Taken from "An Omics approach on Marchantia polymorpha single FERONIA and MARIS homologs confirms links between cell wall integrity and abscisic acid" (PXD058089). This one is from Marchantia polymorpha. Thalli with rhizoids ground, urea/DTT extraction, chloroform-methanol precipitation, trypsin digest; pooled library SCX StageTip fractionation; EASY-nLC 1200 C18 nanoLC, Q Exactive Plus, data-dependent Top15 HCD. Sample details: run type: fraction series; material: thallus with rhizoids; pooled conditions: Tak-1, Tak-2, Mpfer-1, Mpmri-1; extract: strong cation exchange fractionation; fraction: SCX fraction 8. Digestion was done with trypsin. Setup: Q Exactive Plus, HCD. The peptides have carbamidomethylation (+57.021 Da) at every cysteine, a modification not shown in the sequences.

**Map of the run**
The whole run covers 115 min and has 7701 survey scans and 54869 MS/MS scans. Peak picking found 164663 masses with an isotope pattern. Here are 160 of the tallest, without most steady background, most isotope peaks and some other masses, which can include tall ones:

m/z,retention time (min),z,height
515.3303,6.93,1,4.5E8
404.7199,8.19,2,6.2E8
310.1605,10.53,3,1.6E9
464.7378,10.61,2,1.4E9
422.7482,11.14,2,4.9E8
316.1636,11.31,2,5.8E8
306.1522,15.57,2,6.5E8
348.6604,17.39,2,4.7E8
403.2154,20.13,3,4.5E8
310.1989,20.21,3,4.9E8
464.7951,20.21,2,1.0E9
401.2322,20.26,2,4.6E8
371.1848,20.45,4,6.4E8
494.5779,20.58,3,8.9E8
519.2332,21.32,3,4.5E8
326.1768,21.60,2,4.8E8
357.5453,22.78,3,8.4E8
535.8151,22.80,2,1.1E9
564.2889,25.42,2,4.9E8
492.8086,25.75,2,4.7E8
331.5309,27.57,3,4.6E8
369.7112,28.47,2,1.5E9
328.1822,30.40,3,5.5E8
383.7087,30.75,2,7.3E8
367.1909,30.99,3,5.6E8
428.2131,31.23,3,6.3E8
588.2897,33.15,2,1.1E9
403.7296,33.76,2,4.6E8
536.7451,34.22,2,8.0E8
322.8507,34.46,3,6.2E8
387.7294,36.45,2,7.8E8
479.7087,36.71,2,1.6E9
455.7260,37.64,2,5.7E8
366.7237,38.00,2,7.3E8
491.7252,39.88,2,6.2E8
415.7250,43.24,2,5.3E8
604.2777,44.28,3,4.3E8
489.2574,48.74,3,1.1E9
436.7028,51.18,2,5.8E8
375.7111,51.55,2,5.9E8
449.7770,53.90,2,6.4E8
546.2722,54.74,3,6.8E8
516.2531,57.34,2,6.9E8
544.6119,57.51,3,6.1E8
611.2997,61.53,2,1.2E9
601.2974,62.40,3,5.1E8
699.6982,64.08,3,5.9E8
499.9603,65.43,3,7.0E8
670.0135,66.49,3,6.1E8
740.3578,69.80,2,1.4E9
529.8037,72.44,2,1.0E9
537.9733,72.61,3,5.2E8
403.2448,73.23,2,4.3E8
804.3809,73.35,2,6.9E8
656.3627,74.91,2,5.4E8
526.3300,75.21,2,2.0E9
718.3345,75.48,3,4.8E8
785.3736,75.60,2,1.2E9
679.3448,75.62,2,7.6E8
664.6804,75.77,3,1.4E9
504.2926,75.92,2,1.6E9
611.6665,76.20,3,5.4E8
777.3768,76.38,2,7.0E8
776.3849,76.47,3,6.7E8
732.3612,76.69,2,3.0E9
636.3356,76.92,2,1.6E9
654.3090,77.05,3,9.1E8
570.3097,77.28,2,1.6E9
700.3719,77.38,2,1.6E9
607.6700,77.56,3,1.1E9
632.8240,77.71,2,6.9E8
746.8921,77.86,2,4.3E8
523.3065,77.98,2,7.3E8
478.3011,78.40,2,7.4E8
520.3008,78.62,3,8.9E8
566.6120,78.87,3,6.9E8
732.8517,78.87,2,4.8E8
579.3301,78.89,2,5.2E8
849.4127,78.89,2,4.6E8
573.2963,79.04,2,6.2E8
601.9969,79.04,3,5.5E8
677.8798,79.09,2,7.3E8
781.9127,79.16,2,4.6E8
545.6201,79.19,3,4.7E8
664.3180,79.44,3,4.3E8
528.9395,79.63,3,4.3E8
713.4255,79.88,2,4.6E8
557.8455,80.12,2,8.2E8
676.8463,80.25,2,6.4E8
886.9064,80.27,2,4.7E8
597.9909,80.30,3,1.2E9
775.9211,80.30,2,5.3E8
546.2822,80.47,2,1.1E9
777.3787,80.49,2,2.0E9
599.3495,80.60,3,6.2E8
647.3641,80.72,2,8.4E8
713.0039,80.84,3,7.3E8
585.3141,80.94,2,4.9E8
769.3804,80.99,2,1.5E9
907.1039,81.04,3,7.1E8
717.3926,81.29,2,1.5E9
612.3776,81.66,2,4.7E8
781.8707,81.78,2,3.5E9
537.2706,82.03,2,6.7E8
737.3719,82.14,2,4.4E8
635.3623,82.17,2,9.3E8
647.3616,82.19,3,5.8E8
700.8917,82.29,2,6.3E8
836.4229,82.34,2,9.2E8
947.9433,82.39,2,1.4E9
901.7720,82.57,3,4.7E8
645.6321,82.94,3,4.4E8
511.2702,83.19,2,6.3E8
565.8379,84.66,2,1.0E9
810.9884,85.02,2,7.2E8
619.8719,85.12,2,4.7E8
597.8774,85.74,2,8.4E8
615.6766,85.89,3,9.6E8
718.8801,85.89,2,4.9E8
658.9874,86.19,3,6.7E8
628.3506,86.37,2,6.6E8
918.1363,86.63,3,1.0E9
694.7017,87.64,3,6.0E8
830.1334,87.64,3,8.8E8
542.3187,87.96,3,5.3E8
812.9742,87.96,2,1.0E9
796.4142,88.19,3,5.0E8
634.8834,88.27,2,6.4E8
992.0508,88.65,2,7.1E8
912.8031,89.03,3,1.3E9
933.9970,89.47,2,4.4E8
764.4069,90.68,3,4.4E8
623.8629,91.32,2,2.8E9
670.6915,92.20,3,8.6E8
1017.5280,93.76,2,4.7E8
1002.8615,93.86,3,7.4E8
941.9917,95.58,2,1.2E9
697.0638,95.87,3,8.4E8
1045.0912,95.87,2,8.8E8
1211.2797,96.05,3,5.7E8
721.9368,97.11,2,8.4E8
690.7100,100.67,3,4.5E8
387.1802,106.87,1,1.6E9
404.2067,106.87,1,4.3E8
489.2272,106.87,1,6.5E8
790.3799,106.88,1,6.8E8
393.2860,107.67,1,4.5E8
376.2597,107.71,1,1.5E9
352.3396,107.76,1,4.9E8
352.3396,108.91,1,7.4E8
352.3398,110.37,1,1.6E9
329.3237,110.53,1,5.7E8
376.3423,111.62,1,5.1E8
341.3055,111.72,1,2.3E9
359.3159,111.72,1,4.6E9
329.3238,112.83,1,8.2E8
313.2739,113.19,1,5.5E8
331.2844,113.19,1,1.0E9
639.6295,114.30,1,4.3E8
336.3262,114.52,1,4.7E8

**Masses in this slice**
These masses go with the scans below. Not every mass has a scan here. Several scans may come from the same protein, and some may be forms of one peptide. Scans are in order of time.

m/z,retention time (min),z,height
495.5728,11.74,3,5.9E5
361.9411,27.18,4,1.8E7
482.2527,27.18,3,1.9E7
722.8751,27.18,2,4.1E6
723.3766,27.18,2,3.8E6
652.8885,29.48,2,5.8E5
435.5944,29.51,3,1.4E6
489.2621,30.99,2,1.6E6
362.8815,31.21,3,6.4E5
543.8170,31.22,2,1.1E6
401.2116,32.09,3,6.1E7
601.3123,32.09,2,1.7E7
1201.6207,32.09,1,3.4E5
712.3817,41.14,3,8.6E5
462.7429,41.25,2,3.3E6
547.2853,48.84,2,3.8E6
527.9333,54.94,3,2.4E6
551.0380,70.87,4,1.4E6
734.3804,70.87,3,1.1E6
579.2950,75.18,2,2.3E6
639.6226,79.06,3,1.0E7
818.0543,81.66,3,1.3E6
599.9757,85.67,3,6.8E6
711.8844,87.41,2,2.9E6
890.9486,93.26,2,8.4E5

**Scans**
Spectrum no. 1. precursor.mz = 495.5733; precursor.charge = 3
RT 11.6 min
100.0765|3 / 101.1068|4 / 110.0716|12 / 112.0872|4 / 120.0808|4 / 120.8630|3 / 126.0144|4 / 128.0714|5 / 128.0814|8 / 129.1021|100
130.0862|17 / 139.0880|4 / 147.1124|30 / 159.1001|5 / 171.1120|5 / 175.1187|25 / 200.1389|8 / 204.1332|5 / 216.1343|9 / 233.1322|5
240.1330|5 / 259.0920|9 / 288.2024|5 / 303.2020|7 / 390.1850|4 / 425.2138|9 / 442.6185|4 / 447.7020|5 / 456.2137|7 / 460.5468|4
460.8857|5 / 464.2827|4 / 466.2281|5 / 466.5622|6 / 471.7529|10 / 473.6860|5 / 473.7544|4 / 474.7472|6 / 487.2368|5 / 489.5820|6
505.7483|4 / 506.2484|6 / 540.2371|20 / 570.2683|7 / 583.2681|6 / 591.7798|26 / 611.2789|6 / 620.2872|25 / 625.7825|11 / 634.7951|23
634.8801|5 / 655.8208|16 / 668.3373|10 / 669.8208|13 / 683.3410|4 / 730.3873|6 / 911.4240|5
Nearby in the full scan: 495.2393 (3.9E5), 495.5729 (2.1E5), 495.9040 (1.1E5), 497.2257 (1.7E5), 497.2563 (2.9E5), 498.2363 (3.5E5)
Matched peaks: 175.1187: y1 +R, 425.2138: y3 +SY, 540.2371: y4 +D, 668.3373: y5 +K, 911.4240: y7 +NE, 456.2137: y7(2+), 505.7483: y8(2+) +V, 570.2683: y9(2+) +E, 634.7951: y10(2+) +E, 466.2281: y11(3+) +K, 216.1343: b2 +SK, 390.1850: y6-H2O(2+), 447.7020: y7-NH3(2+), 625.7825: y10-H2O(2+), 101.1068: imm. K, 112.0872: imm. R-NH3, 466.5622: y11(3+) 13C, 506.2484: y8(2+) 13C
Ranking:
1. SKEEVNEKDSYR picked at isotope +1 (99%)
From: SHSP domain-containing protein (AXG93_40s1080, A0A176WD40)

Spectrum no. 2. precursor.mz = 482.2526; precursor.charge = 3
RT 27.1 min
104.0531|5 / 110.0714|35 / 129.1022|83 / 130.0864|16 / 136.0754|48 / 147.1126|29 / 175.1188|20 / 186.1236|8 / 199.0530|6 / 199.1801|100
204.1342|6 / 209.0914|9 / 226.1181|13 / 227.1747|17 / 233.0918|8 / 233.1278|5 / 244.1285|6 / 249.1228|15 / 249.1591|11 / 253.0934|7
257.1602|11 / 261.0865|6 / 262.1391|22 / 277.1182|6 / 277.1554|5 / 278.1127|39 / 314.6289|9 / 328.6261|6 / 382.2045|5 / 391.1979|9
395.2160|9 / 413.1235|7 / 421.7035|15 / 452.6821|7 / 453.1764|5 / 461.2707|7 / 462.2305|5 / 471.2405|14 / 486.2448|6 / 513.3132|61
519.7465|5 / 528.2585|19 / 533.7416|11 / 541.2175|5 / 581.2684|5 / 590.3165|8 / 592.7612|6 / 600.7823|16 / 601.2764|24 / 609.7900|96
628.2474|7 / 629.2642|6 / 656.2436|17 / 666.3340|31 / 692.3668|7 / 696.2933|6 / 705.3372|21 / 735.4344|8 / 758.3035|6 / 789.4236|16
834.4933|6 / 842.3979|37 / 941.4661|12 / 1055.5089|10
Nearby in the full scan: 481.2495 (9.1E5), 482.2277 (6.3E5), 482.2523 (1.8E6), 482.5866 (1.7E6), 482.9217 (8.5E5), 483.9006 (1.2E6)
Matched peaks: 147.1126: y1 +K, 262.1391: y2 +D, 461.2707: y4 +AK, 590.3165: y5 +E, 705.3372: y6 +D, 842.3979: y7 +H, 421.7035: y7(2+), 941.4661: y8 +V, 471.2405: y8(2+), 609.7900: y10(2+) +YN, 666.3340: y11(2+) +I, 227.1747: b2 +II, 1055.5089: b9, 528.2585: b9(2+), 129.1022: y1-H2O, 130.0864: y1-NH3, 244.1285: y2-H2O, 462.2305: y8-H2O(2+), 600.7823: y10-H2O(2+), 601.2764: y10-NH3(2+), 519.7465: b9-NH3(2+), 199.1801: a2, 249.1591: int. IY-CO, 253.0934: int. HD, 277.1554: int. IY, 278.1127: int. YN, 391.1979: int. IYN, 110.0714: imm. H, 136.0754: imm. Y
Ranking:
1. IIYNVHDEAKDK (99%)
From: U-box domain-containing protein (Mp_zg00480, A0A679E5V7)

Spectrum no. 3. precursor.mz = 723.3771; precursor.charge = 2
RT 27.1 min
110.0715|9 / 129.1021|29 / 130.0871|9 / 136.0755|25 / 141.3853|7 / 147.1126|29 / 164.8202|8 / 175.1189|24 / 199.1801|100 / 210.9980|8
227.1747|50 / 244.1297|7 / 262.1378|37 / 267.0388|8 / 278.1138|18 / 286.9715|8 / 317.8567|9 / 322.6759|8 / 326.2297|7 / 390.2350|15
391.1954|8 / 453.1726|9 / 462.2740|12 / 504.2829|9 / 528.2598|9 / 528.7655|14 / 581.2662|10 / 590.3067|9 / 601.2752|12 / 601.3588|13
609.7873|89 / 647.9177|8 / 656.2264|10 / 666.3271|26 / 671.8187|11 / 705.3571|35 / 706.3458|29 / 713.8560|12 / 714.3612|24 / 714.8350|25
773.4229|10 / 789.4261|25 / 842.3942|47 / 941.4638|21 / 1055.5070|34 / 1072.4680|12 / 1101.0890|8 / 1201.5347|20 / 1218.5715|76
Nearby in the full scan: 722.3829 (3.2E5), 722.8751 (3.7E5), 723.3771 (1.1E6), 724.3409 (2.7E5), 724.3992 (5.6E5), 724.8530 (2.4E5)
Matched peaks: 147.1126: y1 +K, 262.1378: y2 +D, 590.3067: y5 +EAK, 842.3942: y7 +HD, 941.4638: y8 +V, 1218.5715: y10 +YN, 609.7873: y10(2+), 666.3271: y11(2+) +I, 227.1747: b2 +II, 390.2350: b3 +Y, 504.2829: b4 +N, 1055.5070: b9, 528.2598: b9(2+), 129.1021: y1-H2O, 130.0871: y1-NH3, 244.1297: y2-H2O, 1201.5347: y10-NH3, 601.2752: y10-NH3(2+), 199.1801: a2, 713.8560: precursor-H2O(2+), 714.3612: precursor-NH3(2+), 278.1138: int. YN, 391.1954: int. IYN, 453.1726: int. HDEA, 110.0715: imm. H, 136.0755: imm. Y, 528.7655: b9(2+) 13C
Ranking:
1. IIYNVHDEAKDK picked at isotope +1 (99%)
From: U-box domain-containing protein (Mp_zg00480, A0A679E5V7)

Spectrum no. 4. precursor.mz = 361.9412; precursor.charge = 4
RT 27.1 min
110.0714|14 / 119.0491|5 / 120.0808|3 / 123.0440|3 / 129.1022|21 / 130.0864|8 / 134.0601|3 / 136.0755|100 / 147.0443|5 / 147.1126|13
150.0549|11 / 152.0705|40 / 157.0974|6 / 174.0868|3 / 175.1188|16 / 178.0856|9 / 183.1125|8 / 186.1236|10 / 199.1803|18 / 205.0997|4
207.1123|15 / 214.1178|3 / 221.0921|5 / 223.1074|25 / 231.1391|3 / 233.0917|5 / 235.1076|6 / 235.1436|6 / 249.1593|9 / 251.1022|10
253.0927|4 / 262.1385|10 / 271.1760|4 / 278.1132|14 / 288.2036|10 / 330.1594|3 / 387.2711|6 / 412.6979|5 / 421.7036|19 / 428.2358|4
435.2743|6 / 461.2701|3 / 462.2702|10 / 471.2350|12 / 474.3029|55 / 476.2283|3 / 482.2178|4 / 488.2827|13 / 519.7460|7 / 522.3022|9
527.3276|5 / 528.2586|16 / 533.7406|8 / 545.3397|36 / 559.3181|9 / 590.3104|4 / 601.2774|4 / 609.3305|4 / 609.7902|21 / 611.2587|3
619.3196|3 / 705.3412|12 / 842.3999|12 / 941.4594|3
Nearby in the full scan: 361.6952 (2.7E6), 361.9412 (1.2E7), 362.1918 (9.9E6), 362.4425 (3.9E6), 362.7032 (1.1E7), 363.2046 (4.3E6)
Same neutral mass as scan 2, at another charge and at about the same time. Shared peaks include scan 2's y4, y5, y6, y7, y7(2+), y8, y8(2+) and y10(2+).
Matched peaks: 147.1126: y1 +K, 262.1385: y2 +D, 461.2701: y4 +AK, 231.1391: y4(2+), 590.3104: y5 +E, 705.3412: y6 +D, 842.3999: y7 +H, 421.7036: y7(2+), 941.4594: y8 +V, 471.2350: y8(2+), 609.7902: y10(2+) +YN, 528.2586: b9(2+), 129.1022: y1-H2O, 130.0864: y1-NH3, 412.6979: y7-H2O(2+), 601.2774: y10-NH3(2+), 519.7460: b9-NH3(2+), 199.1803: a2, 110.0714: imm. H, 136.0755: imm. Y
Ranking:
1. IIYNVHDEAKDK (99%)
From: U-box domain-containing protein (Mp_zg00480, A0A679E5V7)

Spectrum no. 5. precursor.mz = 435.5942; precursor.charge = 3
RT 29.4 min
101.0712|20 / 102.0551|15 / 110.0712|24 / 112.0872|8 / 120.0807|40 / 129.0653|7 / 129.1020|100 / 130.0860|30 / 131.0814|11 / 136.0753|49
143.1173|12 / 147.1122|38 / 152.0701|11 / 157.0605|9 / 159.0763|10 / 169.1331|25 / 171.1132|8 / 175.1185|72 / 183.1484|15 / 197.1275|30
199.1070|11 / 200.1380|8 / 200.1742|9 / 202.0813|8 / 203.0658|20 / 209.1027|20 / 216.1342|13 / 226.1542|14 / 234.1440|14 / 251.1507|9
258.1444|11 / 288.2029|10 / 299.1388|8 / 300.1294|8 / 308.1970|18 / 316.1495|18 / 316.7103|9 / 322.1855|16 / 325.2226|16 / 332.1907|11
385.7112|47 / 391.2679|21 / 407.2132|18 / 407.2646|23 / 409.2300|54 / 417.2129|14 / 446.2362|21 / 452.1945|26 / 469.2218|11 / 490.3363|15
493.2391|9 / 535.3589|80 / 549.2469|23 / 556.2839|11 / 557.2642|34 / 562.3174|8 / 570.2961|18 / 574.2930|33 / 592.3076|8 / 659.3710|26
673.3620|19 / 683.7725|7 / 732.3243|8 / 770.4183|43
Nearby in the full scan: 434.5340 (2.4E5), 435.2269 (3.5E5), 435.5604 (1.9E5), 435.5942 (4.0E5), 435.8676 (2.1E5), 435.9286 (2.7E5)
Matched peaks: 147.1122: y1 +K, 332.1907: y3 +GQ, 446.2362: y4 +N, 574.2930: y5 +Q, 673.3620: y6 +V, 770.4183: y7 +P, 385.7112: y7(2+), 226.1542: b2 +KP, 535.3589: b5 +PIV, 316.7103: b6(2+) +P, 129.1020: y1-H2O, 130.0860: y1-NH3, 258.1444: y2-NH3, 557.2642: y5-NH3, 308.1970: b6-NH3(2+), 300.1294: int. QNG, 407.2646: int. PPIV, 101.0712: imm. Q
Ranking:
1. KPPIVPVQNGQK (99%)
From: Vacuolar protein 14 C-terminal Fig4-binding domain-containing protein (AXG93_4642s1000, A0A176VWU1)

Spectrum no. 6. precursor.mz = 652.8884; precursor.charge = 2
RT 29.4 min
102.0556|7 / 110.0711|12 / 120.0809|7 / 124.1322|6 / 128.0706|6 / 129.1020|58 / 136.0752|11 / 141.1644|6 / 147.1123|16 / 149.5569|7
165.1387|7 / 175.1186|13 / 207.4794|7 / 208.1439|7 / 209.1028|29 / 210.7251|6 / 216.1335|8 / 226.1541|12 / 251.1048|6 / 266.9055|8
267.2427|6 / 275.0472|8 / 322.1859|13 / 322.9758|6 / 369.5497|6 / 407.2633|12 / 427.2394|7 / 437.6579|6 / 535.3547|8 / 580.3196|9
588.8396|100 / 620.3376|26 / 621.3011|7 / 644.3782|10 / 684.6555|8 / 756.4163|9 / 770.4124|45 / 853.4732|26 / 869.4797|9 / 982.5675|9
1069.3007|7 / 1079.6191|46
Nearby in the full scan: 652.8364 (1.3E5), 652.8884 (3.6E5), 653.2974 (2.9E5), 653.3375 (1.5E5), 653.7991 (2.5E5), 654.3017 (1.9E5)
Same neutral mass as scan 5, at another charge and at about the same time. The peaks in common include scan 5's b2, b5, y1 and y7.
Matched peaks: 147.1123: y1 +K, 770.4124: y7, 869.4797: y8 +V, 982.5675: y9 +I, 1079.6191: y10 +P, 588.8396: y11(2+) +P, 226.1541: b2 +KP, 535.3547: b5 +PIV, 129.1020: y1-H2O, 580.3196: y11-NH3(2+), 208.1439: b2-H2O, 644.3782: precursor-NH3(2+), 407.2633: int. PPIV
Ranking:
1. KPPIVPVQNGQK (99%)
From: Vacuolar protein 14 C-terminal Fig4-binding domain-containing protein (AXG93_4642s1000, A0A176VWU1)

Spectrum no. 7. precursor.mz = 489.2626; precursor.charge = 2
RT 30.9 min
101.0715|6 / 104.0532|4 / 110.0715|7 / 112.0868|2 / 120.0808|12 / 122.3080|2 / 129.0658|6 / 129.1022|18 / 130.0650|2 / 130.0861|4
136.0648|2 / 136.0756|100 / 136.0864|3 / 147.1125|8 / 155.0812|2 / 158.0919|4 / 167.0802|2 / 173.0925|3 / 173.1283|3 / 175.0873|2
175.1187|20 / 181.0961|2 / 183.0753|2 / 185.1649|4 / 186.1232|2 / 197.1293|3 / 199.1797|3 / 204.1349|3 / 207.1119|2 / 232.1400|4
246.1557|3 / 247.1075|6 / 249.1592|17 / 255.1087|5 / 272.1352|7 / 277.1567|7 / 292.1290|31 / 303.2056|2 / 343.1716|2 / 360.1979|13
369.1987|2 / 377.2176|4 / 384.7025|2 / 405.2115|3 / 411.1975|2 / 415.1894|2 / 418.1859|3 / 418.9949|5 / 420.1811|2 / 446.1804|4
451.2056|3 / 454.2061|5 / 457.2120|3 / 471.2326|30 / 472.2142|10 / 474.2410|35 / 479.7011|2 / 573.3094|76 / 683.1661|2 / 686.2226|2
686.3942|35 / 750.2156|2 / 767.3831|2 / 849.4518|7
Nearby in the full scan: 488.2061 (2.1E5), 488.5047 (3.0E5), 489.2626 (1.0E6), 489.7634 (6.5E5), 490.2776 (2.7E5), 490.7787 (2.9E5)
Matched peaks: 175.1187: y1 +R, 246.1557: y2 +A, 360.1979: y3 +N, 474.2410: y4 +N, 573.3094: y5 +V, 686.3942: y6 +L, 849.4518: y7 +Y, 129.0658: b2 +GA, 292.1290: b3 +Y, 405.2115: b4 +L, 158.0919: y1-NH3, 343.1716: y3-NH3, 457.2120: y4-NH3, 101.0715: a2, 377.2176: a4, 249.1592: int. YL-CO, 277.1567: int. YL, 112.0868: imm. R-NH3, 136.0756: imm. Y
Ranking:
1. GAYLVNNAR (99%)
From: Formate dehydrogenase, mitochondrial (Mp_3g14970, A0AAF6B0Y0)

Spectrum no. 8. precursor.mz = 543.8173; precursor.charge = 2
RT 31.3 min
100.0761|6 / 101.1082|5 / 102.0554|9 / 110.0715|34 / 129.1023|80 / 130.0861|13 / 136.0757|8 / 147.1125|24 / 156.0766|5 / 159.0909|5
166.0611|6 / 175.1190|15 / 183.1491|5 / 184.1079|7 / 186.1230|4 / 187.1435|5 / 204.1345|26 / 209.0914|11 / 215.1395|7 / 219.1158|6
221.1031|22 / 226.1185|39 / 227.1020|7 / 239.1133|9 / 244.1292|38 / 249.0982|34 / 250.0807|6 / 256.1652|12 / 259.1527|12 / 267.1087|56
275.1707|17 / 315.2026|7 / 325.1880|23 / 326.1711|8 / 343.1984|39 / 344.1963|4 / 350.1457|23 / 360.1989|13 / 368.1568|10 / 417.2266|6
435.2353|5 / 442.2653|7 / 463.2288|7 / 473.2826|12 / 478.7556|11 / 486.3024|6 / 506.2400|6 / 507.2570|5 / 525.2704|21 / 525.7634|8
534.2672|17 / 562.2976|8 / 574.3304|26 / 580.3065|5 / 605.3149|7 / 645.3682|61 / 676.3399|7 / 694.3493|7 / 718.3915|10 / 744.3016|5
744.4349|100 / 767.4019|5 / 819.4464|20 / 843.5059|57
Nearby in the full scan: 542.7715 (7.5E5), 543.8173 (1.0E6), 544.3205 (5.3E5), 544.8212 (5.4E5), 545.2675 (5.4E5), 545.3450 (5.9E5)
Matched peaks: 175.1190: y1 +R, 360.1989: y4 +GAG, 473.2826: y5 +I, 574.3304: y6 +T, 645.3682: y7 +A, 744.4349: y8 +V, 843.5059: y9 +V, 486.3024: y10(2+) +K, 244.1292: b2 +DK, 343.1984: b3 +V, 442.2653: b4 +V, 226.1185: b2-H2O, 227.1020: b2-NH3, 325.1880: b3-H2O, 326.1711: b3-NH3, 315.2026: a3, 187.1435: int. TI-CO, 215.1395: int. TI, 101.1082: imm. K
Ranking:
1. DKVVATIGAGR (99%)
From: Formate dehydrogenase, mitochondrial (Mp_3g14970, A0AAF6B0Y0)

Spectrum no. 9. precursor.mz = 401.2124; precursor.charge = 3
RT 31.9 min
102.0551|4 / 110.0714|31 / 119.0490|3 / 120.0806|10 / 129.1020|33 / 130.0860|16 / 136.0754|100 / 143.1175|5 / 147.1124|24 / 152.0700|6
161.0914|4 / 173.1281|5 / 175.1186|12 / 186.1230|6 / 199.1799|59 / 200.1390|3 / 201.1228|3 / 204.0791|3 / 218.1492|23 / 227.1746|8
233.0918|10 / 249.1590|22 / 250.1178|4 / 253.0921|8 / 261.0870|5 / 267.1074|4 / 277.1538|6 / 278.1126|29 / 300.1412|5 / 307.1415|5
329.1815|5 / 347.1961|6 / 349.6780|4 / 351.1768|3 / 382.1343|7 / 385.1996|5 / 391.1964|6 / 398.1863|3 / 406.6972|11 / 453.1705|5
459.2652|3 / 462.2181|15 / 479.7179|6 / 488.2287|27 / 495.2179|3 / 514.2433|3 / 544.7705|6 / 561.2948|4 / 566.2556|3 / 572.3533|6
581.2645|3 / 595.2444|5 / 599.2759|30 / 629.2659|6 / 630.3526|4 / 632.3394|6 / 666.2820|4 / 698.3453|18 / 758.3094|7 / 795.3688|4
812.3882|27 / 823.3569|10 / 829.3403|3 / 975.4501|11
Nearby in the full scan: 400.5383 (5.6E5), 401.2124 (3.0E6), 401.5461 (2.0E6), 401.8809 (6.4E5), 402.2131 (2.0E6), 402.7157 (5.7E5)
Relative to scan 4, this peptide measures about 243.12 Da lighter. The peaks in common include that scan's y1. Shifted by that mass, divided by the ion's charge: scan 4's y4 to 218.1492 (y2 here), y6 to 462.2181 (y4 here), y7 to 599.2759 (y5 here), y7(2+) to 300.1412 (y5(2+) here), y8 to 698.3453 (y6 here).
Matched peaks: 147.1124: y1 +K, 218.1492: y2 +A, 462.2181: y4 +DE, 599.2759: y5 +H, 300.1412: y5(2+), 698.3453: y6 +V, 349.6780: y6(2+), 812.3882: y7 +N, 406.6972: y7(2+), 975.4501: y8 +Y, 488.2287: y8(2+), 544.7705: y9(2+) +I, 227.1746: b2 +II, 129.1020: y1-H2O, 130.0860: y1-NH3, 200.1390: y2-H2O, 201.1228: y2-NH3, 329.1815: y3-H2O, 581.2645: y5-H2O, 398.1863: y7-NH3(2+), 479.7179: y8-NH3(2+), 199.1799: a2, 249.1590: int. IY-CO, 250.1178: int. YN-CO, 253.0921: int. HD, 277.1538: int. IY, 278.1126: int. YN, 351.1768: int. NVH, 382.1343: int. HDE, 391.1964: int. IYN, 453.1705: int. HDEA, 514.2433: int. YNVH, 102.0551: imm. E, 110.0714: imm. H, 136.0754: imm. Y
Ranking:
1. IIYNVHDEAK (99%)
From: U-box domain-containing protein (Mp_zg00480, A0A679E5V7)

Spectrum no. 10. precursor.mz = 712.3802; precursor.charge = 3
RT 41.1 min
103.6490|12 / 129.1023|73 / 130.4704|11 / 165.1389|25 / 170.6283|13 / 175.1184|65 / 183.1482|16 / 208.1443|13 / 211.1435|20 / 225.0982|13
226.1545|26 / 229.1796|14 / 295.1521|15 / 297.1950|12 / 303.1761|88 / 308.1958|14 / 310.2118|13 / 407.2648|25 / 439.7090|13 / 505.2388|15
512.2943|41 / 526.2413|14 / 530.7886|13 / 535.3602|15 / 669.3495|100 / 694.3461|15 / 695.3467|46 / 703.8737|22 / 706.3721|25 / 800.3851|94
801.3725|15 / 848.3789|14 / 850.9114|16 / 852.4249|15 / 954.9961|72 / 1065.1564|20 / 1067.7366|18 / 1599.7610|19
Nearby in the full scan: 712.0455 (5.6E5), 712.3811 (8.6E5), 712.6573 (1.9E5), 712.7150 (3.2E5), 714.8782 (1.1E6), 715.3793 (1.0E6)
Matched peaks: 175.1184: y1 +R, 303.1761: y2 +Q, 505.2388: y4 +SD, 848.3789: y7 +DDI, 1599.7610: y14, 800.3851: y14(2+), 954.9961: y17(2+) +PIV, 669.3495: y18(3+) +P, 226.1545: b2 +KP, 535.3602: b5 +PIV, 208.1443: b2-H2O, 308.1958: b6-NH3(2+), 706.3721: precursor-NH3(3+), 183.1482: int. PI-CO, 211.1435: int. PI, 310.2118: int. PIV, 407.2648: int. PPIV
Ranking:
1. KPPIVPVQNGQKDDISDQR picked at isotope +1 (90%)
From: Vacuolar protein 14 C-terminal Fig4-binding domain-containing protein (AXG93_4642s1000, A0A176VWU1)

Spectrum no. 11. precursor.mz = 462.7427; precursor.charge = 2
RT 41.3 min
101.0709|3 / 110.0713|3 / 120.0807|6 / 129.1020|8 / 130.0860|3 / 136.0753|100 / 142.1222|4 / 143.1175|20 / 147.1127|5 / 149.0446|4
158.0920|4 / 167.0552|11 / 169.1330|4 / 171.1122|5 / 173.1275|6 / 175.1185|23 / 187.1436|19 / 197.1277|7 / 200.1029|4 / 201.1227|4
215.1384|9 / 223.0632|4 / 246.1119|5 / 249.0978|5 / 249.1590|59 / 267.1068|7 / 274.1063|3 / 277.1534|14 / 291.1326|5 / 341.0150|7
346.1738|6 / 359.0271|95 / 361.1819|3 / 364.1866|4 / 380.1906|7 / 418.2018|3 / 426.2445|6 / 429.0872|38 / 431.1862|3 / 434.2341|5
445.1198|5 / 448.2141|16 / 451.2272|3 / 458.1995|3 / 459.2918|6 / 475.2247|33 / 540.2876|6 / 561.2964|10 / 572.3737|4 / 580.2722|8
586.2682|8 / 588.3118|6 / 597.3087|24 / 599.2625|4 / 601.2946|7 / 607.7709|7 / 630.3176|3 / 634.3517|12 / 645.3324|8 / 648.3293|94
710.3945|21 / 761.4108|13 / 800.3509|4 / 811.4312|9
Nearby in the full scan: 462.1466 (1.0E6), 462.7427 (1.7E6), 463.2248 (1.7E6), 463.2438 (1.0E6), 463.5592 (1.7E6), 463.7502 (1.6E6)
Matched peaks: 175.1185: y1 +R, 361.1819: y3 +GE, 448.2141: y4 +S, 561.2964: y5 +I, 648.3293: y6 +S, 761.4108: y7 +L, 277.1534: b2 +YL, 364.1866: b3 +S, 158.0920: y1-NH3, 431.1862: y4-NH3, 630.3176: y6-H2O, 346.1738: b3-H2O, 249.1590: a2, 173.1275: int. LS-CO, 201.1227: int. LS, 136.0753: imm. Y
Ranking:
1. YLSISGER (99%)
From: SHSP domain-containing protein (AXG93_40s1080, A0A176WD40)
Likely also present: LTLGNGPPR [z=2] - 215.1384: b2, 426.2445: y4, 540.2876: y5, 597.3087: y6, 710.3945: y7

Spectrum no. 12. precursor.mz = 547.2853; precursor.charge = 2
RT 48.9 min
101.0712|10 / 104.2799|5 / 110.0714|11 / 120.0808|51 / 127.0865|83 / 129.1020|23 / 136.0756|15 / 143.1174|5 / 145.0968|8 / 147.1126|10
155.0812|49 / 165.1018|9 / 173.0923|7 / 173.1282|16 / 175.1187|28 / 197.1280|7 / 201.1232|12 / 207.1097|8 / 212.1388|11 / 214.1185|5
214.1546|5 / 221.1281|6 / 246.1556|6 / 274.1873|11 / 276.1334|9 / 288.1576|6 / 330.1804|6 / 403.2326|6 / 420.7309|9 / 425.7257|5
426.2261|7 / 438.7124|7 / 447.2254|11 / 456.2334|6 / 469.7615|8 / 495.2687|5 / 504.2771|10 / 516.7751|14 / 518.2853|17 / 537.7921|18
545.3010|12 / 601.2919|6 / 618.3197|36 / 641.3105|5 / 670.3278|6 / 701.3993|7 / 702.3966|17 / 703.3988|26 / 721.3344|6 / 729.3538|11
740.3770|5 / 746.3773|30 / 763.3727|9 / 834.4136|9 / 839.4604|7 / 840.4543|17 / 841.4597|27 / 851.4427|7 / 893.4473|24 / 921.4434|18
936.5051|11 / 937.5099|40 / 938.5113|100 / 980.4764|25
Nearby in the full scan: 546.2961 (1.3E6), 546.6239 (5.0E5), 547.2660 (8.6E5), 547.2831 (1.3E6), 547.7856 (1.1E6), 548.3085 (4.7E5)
Matched peaks: 175.1187: y1 +R, 274.1873: y2 +V, 403.2326: y3 +E, 504.2771: y4 +T, 618.3197: y5 +N, 746.3773: y6 +Q, 893.4473: y7 +F, 447.2254: y7(2+), 980.4764: y8 +S, 201.1232: b2 +LS, 601.2919: y5-NH3, 729.3538: y6-NH3, 438.7124: y7-NH3(2+), 330.1804: b3-H2O, 173.1282: a2, 101.0712: imm. Q, 120.0808: imm. F
Ranking:
1. LSFQNTEVR (99%)
From: phospholipid:diacylglycerol acyltransferase (AXG93_3310s1040, A0A176W2L9)

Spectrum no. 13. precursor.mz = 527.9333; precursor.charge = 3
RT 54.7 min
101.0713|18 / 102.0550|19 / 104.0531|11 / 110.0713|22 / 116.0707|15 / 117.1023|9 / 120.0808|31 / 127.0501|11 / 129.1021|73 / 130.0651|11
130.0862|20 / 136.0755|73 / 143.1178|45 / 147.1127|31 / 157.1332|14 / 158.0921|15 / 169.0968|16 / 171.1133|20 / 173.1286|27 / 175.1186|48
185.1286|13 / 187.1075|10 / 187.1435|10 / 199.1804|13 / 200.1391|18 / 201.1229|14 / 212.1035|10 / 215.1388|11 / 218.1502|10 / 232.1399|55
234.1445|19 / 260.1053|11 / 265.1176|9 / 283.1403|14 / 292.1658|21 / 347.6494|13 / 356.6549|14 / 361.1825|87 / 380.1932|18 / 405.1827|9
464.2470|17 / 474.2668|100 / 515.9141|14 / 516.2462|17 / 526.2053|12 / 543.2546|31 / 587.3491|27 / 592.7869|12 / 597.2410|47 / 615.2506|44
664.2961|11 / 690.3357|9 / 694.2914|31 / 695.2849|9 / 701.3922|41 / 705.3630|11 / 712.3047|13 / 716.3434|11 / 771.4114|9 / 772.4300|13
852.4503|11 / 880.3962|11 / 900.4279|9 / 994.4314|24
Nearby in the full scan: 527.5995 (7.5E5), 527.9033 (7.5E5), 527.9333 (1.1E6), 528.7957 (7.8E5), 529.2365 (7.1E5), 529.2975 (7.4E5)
Matched peaks: 175.1186: y1 +R, 232.1399: y2 +G, 361.1825: y3 +E, 474.2668: y4 +L, 587.3491: y5 +L, 701.3922: y6 +N, 772.4300: y7 +A, 615.2506: b5, 712.3047: b6 +P, 356.6549: b6(2+), 405.1827: b7(2+) +P, 880.3962: b8 +A, 994.4314: b9 +N, 158.0921: y1-NH3, 852.4503: y8-NH3, 526.2053: b4-H2O, 597.2410: b5-H2O, 694.2914: b6-H2O, 347.6494: b6-H2O(2+), 102.0550: a1, 265.1176: a2, 169.0968: int. AP, 283.1403: int. PAN, 380.1932: int. PPAN, 110.0713: imm. H, 136.0755: imm. Y
Ranking:
1. EYNHAPPANLLEGR picked at isotope +1 (99%)
From: phospholipid:diacylglycerol acyltransferase (AXG93_3310s1040, A0A176W2L9)

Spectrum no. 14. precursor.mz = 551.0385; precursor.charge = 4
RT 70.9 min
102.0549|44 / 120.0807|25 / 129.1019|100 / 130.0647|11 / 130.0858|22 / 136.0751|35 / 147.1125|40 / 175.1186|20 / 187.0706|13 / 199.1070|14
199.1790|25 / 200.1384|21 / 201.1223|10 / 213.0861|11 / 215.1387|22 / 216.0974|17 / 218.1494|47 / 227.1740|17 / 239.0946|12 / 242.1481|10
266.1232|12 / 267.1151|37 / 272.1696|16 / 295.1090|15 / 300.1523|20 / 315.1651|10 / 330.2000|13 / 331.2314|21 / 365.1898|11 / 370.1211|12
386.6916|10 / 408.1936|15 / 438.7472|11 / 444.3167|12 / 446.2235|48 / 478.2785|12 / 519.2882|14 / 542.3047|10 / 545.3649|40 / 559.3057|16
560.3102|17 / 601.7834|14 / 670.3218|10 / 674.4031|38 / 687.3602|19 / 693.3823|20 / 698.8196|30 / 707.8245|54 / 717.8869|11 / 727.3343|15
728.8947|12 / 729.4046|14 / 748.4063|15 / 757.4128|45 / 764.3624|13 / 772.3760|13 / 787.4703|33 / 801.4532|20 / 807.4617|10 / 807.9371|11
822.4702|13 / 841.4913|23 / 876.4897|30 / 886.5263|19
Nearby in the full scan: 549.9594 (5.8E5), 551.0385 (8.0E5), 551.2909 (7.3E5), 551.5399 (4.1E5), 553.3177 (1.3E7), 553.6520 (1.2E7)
Matched peaks: 147.1125: y1 +K, 218.1494: y2 +A, 331.2314: y3 +L, 444.3167: y4 +L, 545.3649: y5 +T, 674.4031: y6 +E, 693.3823: y12(2+), 728.8947: y13(2+) +A, 757.4128: y14(2+) +G, 807.9371: y15(2+) +T, 200.1384: b2 +AK, 601.7834: b11(2+), 707.8245: b13(2+) +PD, 764.3624: b14(2+) +L, 129.1019: y1-H2O, 130.0858: y1-NH3, 201.1223: y2-NH3, 748.4063: y14-H2O(2+), 698.8196: b13-H2O(2+), 102.0549: imm. E
Ranking:
1. AKEEETGATREPDLETLLAK (99%)
From: Formate dehydrogenase, mitochondrial (Mp_3g14970, A0AAF6B0Y0)
Likely also present: EGLLQLPSDK [z=2] - 187.0706: b2, 300.1523: b3, 446.2235: y4, 559.3057: y5, 687.3602: y6

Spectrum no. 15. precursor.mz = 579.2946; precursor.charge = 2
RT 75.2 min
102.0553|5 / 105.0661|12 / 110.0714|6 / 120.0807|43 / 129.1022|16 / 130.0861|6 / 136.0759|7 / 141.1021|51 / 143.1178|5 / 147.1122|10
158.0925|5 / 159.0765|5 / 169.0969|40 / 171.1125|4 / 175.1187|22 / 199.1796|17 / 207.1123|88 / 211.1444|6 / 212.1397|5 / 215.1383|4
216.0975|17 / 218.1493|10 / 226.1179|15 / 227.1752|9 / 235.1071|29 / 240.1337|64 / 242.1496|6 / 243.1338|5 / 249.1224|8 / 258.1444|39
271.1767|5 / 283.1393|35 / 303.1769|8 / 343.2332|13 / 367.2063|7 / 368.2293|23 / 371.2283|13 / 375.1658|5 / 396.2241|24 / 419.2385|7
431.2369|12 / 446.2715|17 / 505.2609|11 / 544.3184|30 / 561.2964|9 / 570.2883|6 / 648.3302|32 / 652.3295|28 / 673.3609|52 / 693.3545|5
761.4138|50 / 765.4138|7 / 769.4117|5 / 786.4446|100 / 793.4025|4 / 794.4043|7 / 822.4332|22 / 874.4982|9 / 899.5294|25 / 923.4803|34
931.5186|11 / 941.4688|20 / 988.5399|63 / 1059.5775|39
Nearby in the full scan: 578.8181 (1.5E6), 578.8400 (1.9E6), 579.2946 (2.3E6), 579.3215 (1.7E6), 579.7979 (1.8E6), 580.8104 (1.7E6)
Matched peaks: 147.1122: y1 +K, 218.1493: y2 +A, 505.2609: y5 +SAE, 652.3295: y6 +F, 765.4138: y7 +L, 822.4332: y8 +G, 923.4803: y9 +T, 235.1071: b2 +SF, 129.1022: y1-H2O, 130.0861: y1-NH3, 375.1658: b4-H2O, 207.1123: a2, 570.2883: precursor-H2O(2+), 102.0553: imm. E, 120.0807: imm. F
Ranking:
1. SFTGLFSAEAK (99%)
From: phospholipid:diacylglycerol acyltransferase (AXG93_3310s1040, A0A176W2L9)

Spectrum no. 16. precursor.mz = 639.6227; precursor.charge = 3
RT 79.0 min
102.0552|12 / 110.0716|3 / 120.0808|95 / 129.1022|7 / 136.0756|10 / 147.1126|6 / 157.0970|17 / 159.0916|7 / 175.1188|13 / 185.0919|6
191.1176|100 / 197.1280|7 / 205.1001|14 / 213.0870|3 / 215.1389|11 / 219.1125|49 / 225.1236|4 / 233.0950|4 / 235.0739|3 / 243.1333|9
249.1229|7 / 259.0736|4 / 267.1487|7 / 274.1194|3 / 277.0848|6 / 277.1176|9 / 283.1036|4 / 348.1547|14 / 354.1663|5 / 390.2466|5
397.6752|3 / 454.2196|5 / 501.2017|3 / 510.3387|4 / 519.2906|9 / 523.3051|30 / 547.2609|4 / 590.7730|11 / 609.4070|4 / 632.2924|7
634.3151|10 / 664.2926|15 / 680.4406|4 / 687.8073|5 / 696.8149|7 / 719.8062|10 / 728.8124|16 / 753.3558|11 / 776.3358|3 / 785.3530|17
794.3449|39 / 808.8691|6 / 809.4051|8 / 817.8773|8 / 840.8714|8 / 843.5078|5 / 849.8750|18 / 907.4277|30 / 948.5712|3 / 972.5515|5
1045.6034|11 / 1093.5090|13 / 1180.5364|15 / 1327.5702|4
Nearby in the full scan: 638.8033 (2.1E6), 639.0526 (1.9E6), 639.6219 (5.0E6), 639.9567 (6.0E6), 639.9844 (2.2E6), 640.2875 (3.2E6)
Matched peaks: 175.1188: y1 +R, 390.2466: y3 +SK, 519.2906: y4 +E, 634.3151: y5 +D, 794.3449: y6 +C, 397.6752: y6(2+), 907.4277: y7 +I, 454.2196: y7(2+), 1093.5090: y8 +W, 547.2609: y8(2+), 1180.5364: y9 +S, 590.7730: y9(2+), 1327.5702: y10 +M[+15.9949], 664.2926: y10(2+), 728.8124: y11(2+) +E, 785.3530: y12(2+) +L, 849.8750: y13(2+) +E, 219.1125: b2 +AF, 348.1547: b3 +E, 776.3358: y6-H2O, 632.2924: y10-CH4SO(2+), 696.8149: y11-CH4SO(2+), 719.8062: y11-H2O(2+), 753.3558: y12-CH4SO(2+), 817.8773: y13-CH4SO(2+), 840.8714: y13-H2O(2+), 191.1176: a2, 215.1389: int. EL-CO, 225.1236: int. EL-H2O, 235.0739: int. M[+15.9949]S, 243.1333: int. EL, 249.1229: int. FE-CO, 259.0736: int. EM[+15.9949]-H2O, 274.1194: int. SW, 277.0848: int. EM[+15.9949], 277.1176: int. FE, 102.0552: imm. E, 120.0808: imm. F, 159.0916: imm. W
Ranking:
1. AFELEM[+15.9949]SWICDESKR (99%)
From: U-box domain-containing protein (Mp_zg00480, A0A679E5V7)

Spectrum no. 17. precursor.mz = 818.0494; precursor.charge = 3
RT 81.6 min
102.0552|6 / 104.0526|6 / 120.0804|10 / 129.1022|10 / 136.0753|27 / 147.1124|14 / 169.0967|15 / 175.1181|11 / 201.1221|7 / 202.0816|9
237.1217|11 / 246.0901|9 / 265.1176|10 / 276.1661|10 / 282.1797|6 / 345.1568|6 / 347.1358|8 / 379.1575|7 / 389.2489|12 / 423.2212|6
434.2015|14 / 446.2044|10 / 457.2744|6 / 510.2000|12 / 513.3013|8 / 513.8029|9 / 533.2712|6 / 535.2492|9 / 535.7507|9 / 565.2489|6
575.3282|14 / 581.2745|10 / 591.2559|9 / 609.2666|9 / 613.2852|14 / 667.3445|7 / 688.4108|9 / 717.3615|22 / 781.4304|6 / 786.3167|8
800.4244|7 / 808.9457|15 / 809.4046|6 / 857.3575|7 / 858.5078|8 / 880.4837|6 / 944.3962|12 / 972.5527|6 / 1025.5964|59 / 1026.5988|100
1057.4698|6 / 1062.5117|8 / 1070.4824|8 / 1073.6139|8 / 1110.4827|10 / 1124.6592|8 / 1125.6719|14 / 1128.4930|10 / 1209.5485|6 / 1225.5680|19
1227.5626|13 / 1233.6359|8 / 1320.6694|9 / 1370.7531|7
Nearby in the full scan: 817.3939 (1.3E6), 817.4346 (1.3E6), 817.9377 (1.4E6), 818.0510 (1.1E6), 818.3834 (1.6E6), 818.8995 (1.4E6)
Matched peaks: 147.1124: y1 +K, 786.3167: y6, 857.3575: y7 +A, 944.3962: y8 +S, 1057.4698: y9 +L, 1225.5680: y11 +PA, 613.2852: y11(2+), 1128.4930: b11, 1227.5626: b12 +V, 129.1022: y1-H2O, 1110.4827: b11-H2O, 1209.5485: b12-H2O, 282.1797: int. PAL, 379.1575: int. SAGY, 102.0552: imm. E, 104.0526: imm. M, 120.0804: imm. F, 136.0753: imm. Y
Ranking:
1. GGVHFIDGDETVPALSAGYMCQK (90%)
From: phospholipid:diacylglycerol acyltransferase (AXG93_3310s1040, A0A176W2L9)

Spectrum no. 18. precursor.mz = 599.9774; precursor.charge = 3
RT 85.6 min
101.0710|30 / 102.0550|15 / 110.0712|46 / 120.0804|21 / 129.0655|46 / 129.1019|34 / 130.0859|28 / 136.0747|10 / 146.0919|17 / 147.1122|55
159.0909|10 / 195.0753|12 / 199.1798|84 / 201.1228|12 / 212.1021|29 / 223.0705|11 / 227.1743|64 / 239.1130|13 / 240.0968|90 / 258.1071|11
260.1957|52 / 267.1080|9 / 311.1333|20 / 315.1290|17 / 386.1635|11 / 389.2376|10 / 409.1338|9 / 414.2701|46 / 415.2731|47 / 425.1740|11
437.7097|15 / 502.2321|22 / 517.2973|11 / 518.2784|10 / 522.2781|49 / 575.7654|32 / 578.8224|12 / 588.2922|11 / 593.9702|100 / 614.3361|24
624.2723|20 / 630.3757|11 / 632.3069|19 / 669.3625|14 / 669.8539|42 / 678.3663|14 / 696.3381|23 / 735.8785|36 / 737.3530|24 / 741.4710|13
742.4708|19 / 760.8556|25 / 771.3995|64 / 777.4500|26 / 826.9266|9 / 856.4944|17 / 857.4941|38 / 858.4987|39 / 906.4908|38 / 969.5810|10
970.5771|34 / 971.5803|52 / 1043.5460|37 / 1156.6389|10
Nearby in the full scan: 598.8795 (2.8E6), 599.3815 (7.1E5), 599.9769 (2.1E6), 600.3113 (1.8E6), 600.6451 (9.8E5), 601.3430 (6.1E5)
Matched peaks: 147.1122: y1 +K, 260.1957: y2 +I, 389.2376: y3 +E, 517.2973: y4 +Q, 630.3757: y5 +L, 777.4500: y6 +F, 906.4908: y7 +E, 1043.5460: y8 +H, 522.2781: y8(2+), 1156.6389: y9 +L, 578.8224: y9(2+), 614.3361: y10(2+) +A, 678.3663: y11(2+) +Q, 735.8785: y12(2+) +D, 771.3995: y13(2+) +A, 129.1019: y1-H2O, 130.0859: y1-NH3, 669.3625: y11-H2O(2+), 669.8539: y11-NH3(2+), 239.1130: b2-H2O, 240.0968: b2-NH3, 311.1333: b3-NH3, 425.1740: b4-H2O, 624.2723: b6-H2O, 737.3530: b7-H2O, 437.7097: b8-H2O(2+), 502.2321: b9-H2O(2+), 575.7654: b10-H2O(2+), 632.3069: b11-H2O(2+), 696.3381: b12-H2O(2+), 760.8556: b13-H2O(2+), 101.0710: a1, 593.9702: precursor-H2O(3+), 258.1071: int. QE, 267.1080: int. HE, 315.1290: int. QAD, 386.1635: int. ADQA, 102.0550: imm. E, 110.0712: imm. H, 120.0804: imm. F
Ranking:
1. QQADQALHEFLQEIK (99%)
From: Vacuolar protein 14 C-terminal Fig4-binding domain-containing protein (AXG93_4642s1000, A0A176VWU1)

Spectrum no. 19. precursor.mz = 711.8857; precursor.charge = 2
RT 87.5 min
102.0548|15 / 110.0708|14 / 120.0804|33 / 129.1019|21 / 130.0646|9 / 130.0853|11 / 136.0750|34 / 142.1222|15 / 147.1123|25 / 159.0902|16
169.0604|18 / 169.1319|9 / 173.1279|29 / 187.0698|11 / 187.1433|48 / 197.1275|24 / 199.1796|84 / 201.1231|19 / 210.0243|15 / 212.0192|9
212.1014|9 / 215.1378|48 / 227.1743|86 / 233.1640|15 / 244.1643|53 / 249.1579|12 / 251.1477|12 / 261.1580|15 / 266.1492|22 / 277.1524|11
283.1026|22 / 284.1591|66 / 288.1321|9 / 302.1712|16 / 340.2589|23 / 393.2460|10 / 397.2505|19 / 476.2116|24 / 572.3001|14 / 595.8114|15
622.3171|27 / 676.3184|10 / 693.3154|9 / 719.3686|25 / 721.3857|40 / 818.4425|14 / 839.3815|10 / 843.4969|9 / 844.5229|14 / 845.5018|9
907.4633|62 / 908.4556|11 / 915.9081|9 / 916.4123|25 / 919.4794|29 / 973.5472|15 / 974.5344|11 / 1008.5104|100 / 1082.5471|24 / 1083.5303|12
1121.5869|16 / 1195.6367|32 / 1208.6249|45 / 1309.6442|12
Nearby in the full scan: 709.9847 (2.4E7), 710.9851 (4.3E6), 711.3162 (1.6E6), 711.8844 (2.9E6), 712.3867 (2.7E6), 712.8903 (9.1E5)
Matched peaks: 147.1123: y1 +K, 393.2460: y3 +FV, 622.3171: y5 +ND, 721.3857: y6 +V, 907.4633: y7 +W, 1008.5104: y8 +T, 1121.5869: y9 +I, 1208.6249: y10 +S, 215.1378: b2 +LT, 302.1712: b3 +S, 129.1019: y1-H2O, 130.0853: y1-NH3, 595.8114: y10-H2O(2+), 197.1275: b2-H2O, 284.1591: b3-H2O, 187.1433: a2, 173.1279: int. SI-CO, 201.1231: int. SI, 288.1321: int. TW, 476.2116: int. VNDF, 120.0804: imm. F, 159.0902: imm. W
Ranking:
1. LTSITWVNDFVK (99%)
From: Vacuolar protein 14 C-terminal Fig4-binding domain-containing protein (AXG93_4642s1000, A0A176VWU1)
Likely also present: IILYTVFGGVDPK [z=2] - 227.1743: b2, 244.1643: y2, 340.2589: b3, 572.3001: y6, 719.3686: y7, 818.4425: y8, 919.4794: y9, 1082.5471: y10, 1195.6367: y11

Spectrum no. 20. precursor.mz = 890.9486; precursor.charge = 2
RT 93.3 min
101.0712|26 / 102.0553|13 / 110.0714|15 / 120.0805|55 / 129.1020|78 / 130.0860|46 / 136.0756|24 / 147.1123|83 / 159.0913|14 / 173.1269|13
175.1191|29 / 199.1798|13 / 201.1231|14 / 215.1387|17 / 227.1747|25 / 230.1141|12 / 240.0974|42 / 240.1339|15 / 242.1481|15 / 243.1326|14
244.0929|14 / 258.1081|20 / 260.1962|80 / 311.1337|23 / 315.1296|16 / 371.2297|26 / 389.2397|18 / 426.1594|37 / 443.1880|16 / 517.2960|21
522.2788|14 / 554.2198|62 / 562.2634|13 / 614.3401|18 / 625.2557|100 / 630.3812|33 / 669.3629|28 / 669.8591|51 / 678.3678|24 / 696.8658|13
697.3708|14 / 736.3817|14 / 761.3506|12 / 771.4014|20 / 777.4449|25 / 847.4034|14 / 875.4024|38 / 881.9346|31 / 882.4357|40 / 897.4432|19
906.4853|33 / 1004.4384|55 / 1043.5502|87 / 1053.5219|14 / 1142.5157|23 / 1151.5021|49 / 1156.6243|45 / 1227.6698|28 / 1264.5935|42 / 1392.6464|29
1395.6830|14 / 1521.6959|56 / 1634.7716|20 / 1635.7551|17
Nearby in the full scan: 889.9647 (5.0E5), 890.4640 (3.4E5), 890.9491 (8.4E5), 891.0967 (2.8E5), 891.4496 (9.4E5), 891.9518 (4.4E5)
Against scan 18, this peptide measures about 17.03 Da lighter. Recurring here: that scan's y6, y7, y8, y8(2+), y9, y10(2+), y11(2+) and y13(2+).
Matched peaks: 147.1123: y1 +K, 260.1962: y2 +I, 389.2397: y3 +E, 517.2960: y4 +Q, 630.3812: y5 +L, 777.4449: y6 +F, 906.4853: y7 +E, 1043.5502: y8 +H, 522.2788: y8(2+), 1156.6243: y9 +L, 1227.6698: y10 +A, 614.3401: y10(2+), 678.3678: y11(2+) +Q, 771.4014: y13(2+) +AD, 240.0974: b2 +[-17.0265]-QQ, 311.1337: b3 +A, 426.1594: b4 +D, 554.2198: b5 +Q, 625.2557: b6 +A, 875.4024: b8 +LH, 1004.4384: b9 +E, 1151.5021: b10 +F, 1264.5935: b11 +L, 1392.6464: b12 +Q, 1521.6959: b13 +E, 761.3506: b13(2+), 1634.7716: b14 +I, 129.1020: y1-H2O, 130.0860: y1-NH3, 371.2297: y3-H2O, 669.3629: y11-H2O(2+), 669.8591: y11-NH3(2+), 847.4034: a8, 881.9346: precursor-H2O(2+), 882.4357: precursor-NH3(2+), 215.1387: int. EI-CO, 230.1141: int. QE-CO, 242.1481: int. LQ, 243.1326: int. EI, 244.0929: int. DQ, 258.1081: int. QE, 315.1296: int. QAD, 443.1880: int. QADQ, 101.0712: imm. Q, 102.0553: imm. E, 110.0714: imm. H, 120.0805: imm. F
Ranking:
1. [-17.0265]-QQADQALHEFLQEIK (99%)
From: Vacuolar protein 14 C-terminal Fig4-binding domain-containing protein (AXG93_4642s1000, A0A176VWU1)

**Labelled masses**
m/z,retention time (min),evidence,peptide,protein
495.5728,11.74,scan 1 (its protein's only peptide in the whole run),SKEEVNEKDSYR picked at isotope +1,SHSP domain-containing protein (A0A176WD40) (rests on one peptide)
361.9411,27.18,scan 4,IIYNVHDEAKDK,U-box domain-containing protein (A0A679E5V7)
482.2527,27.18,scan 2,IIYNVHDEAKDK,U-box domain-containing protein (A0A679E5V7)
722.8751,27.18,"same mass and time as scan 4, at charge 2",IIYNVHDEAKDK,U-box domain-containing protein (A0A679E5V7)
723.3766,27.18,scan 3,IIYNVHDEAKDK picked at isotope +1,U-box domain-containing protein (A0A679E5V7)
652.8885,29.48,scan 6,KPPIVPVQNGQK,Vacuolar protein 14 C-terminal Fig4-binding domain-containing protein (A0A176VWU1)
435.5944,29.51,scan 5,KPPIVPVQNGQK,Vacuolar protein 14 C-terminal Fig4-binding domain-containing protein (A0A176VWU1)
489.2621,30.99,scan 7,GAYLVNNAR,"Formate dehydrogenase, mitochondrial (A0AAF6B0Y0)"
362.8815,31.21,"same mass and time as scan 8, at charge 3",DKVVATIGAGR,"Formate dehydrogenase, mitochondrial (A0AAF6B0Y0)"
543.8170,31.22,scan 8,DKVVATIGAGR,"Formate dehydrogenase, mitochondrial (A0AAF6B0Y0)"
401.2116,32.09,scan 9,IIYNVHDEAK,U-box domain-containing protein (A0A679E5V7)
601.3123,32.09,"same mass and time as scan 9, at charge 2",IIYNVHDEAK,U-box domain-containing protein (A0A679E5V7)
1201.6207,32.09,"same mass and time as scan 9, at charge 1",IIYNVHDEAK,U-box domain-containing protein (A0A679E5V7)
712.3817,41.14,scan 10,KPPIVPVQNGQKDDISDQR picked at isotope +1,Vacuolar protein 14 C-terminal Fig4-binding domain-containing protein (A0A176VWU1)
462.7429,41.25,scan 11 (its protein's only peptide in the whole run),YLSISGER,SHSP domain-containing protein (A0A176WD40) (rests on one peptide)
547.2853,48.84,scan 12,LSFQNTEVR,phospholipid:diacylglycerol acyltransferase (A0A176W2L9)
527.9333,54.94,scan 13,EYNHAPPANLLEGR picked at isotope +1,phospholipid:diacylglycerol acyltransferase (A0A176W2L9)
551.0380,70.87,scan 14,AKEEETGATREPDLETLLAK,"Formate dehydrogenase, mitochondrial (A0AAF6B0Y0)"
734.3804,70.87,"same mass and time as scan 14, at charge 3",AKEEETGATREPDLETLLAK,"Formate dehydrogenase, mitochondrial (A0AAF6B0Y0)"
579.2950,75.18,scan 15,SFTGLFSAEAK,phospholipid:diacylglycerol acyltransferase (A0A176W2L9)
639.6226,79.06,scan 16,AFELEM[+15.9949]SWICDESKR,U-box domain-containing protein (A0A679E5V7)
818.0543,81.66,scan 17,GGVHFIDGDETVPALSAGYMCQK,phospholipid:diacylglycerol acyltransferase (A0A176W2L9)
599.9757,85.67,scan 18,QQADQALHEFLQEIK,Vacuolar protein 14 C-terminal Fig4-binding domain-containing protein (A0A176VWU1)
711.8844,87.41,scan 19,LTSITWVNDFVK,Vacuolar protein 14 C-terminal Fig4-binding domain-containing protein (A0A176VWU1)
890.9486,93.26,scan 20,[-17.0265]-QQADQALHEFLQEIK,Vacuolar protein 14 C-terminal Fig4-binding domain-containing protein (A0A176VWU1)

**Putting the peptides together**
- Scans 1 and 11: 2 peptides of SHSP domain-containing protein (AXG93_40s1080, A0A176WD40). These scans cover residues 82-101 of its 157 residues.
- Scans 2, 3, 4, 9 and 16: 3 peptides of U-box domain-containing protein (Mp_zg00480, A0A679E5V7). These scans cover residues 172-198 of its 227 residues.
- Scans 5, 6, 10, 18, 19 and 20: 4 peptides of Vacuolar protein 14 C-terminal Fig4-binding domain-containing protein (AXG93_4642s1000, A0A176VWU1). These scans cover residues 361-375, 402-413 and 849-867 of its 889 residues.
- Scans 7, 8 and 14: 3 peptides of Formate dehydrogenase, mitochondrial (Mp_3g14970, A0AAF6B0Y0). These scans cover residues 219-229, 257-276 and 305-313 of its 407 residues.
- Scans 12, 13, 15 and 17: 4 peptides of phospholipid:diacylglycerol acyltransferase (AXG93_3310s1040, A0A176W2L9). These scans cover residues 276-284, 361-371, 629-651 and 670-683 of its 735 residues.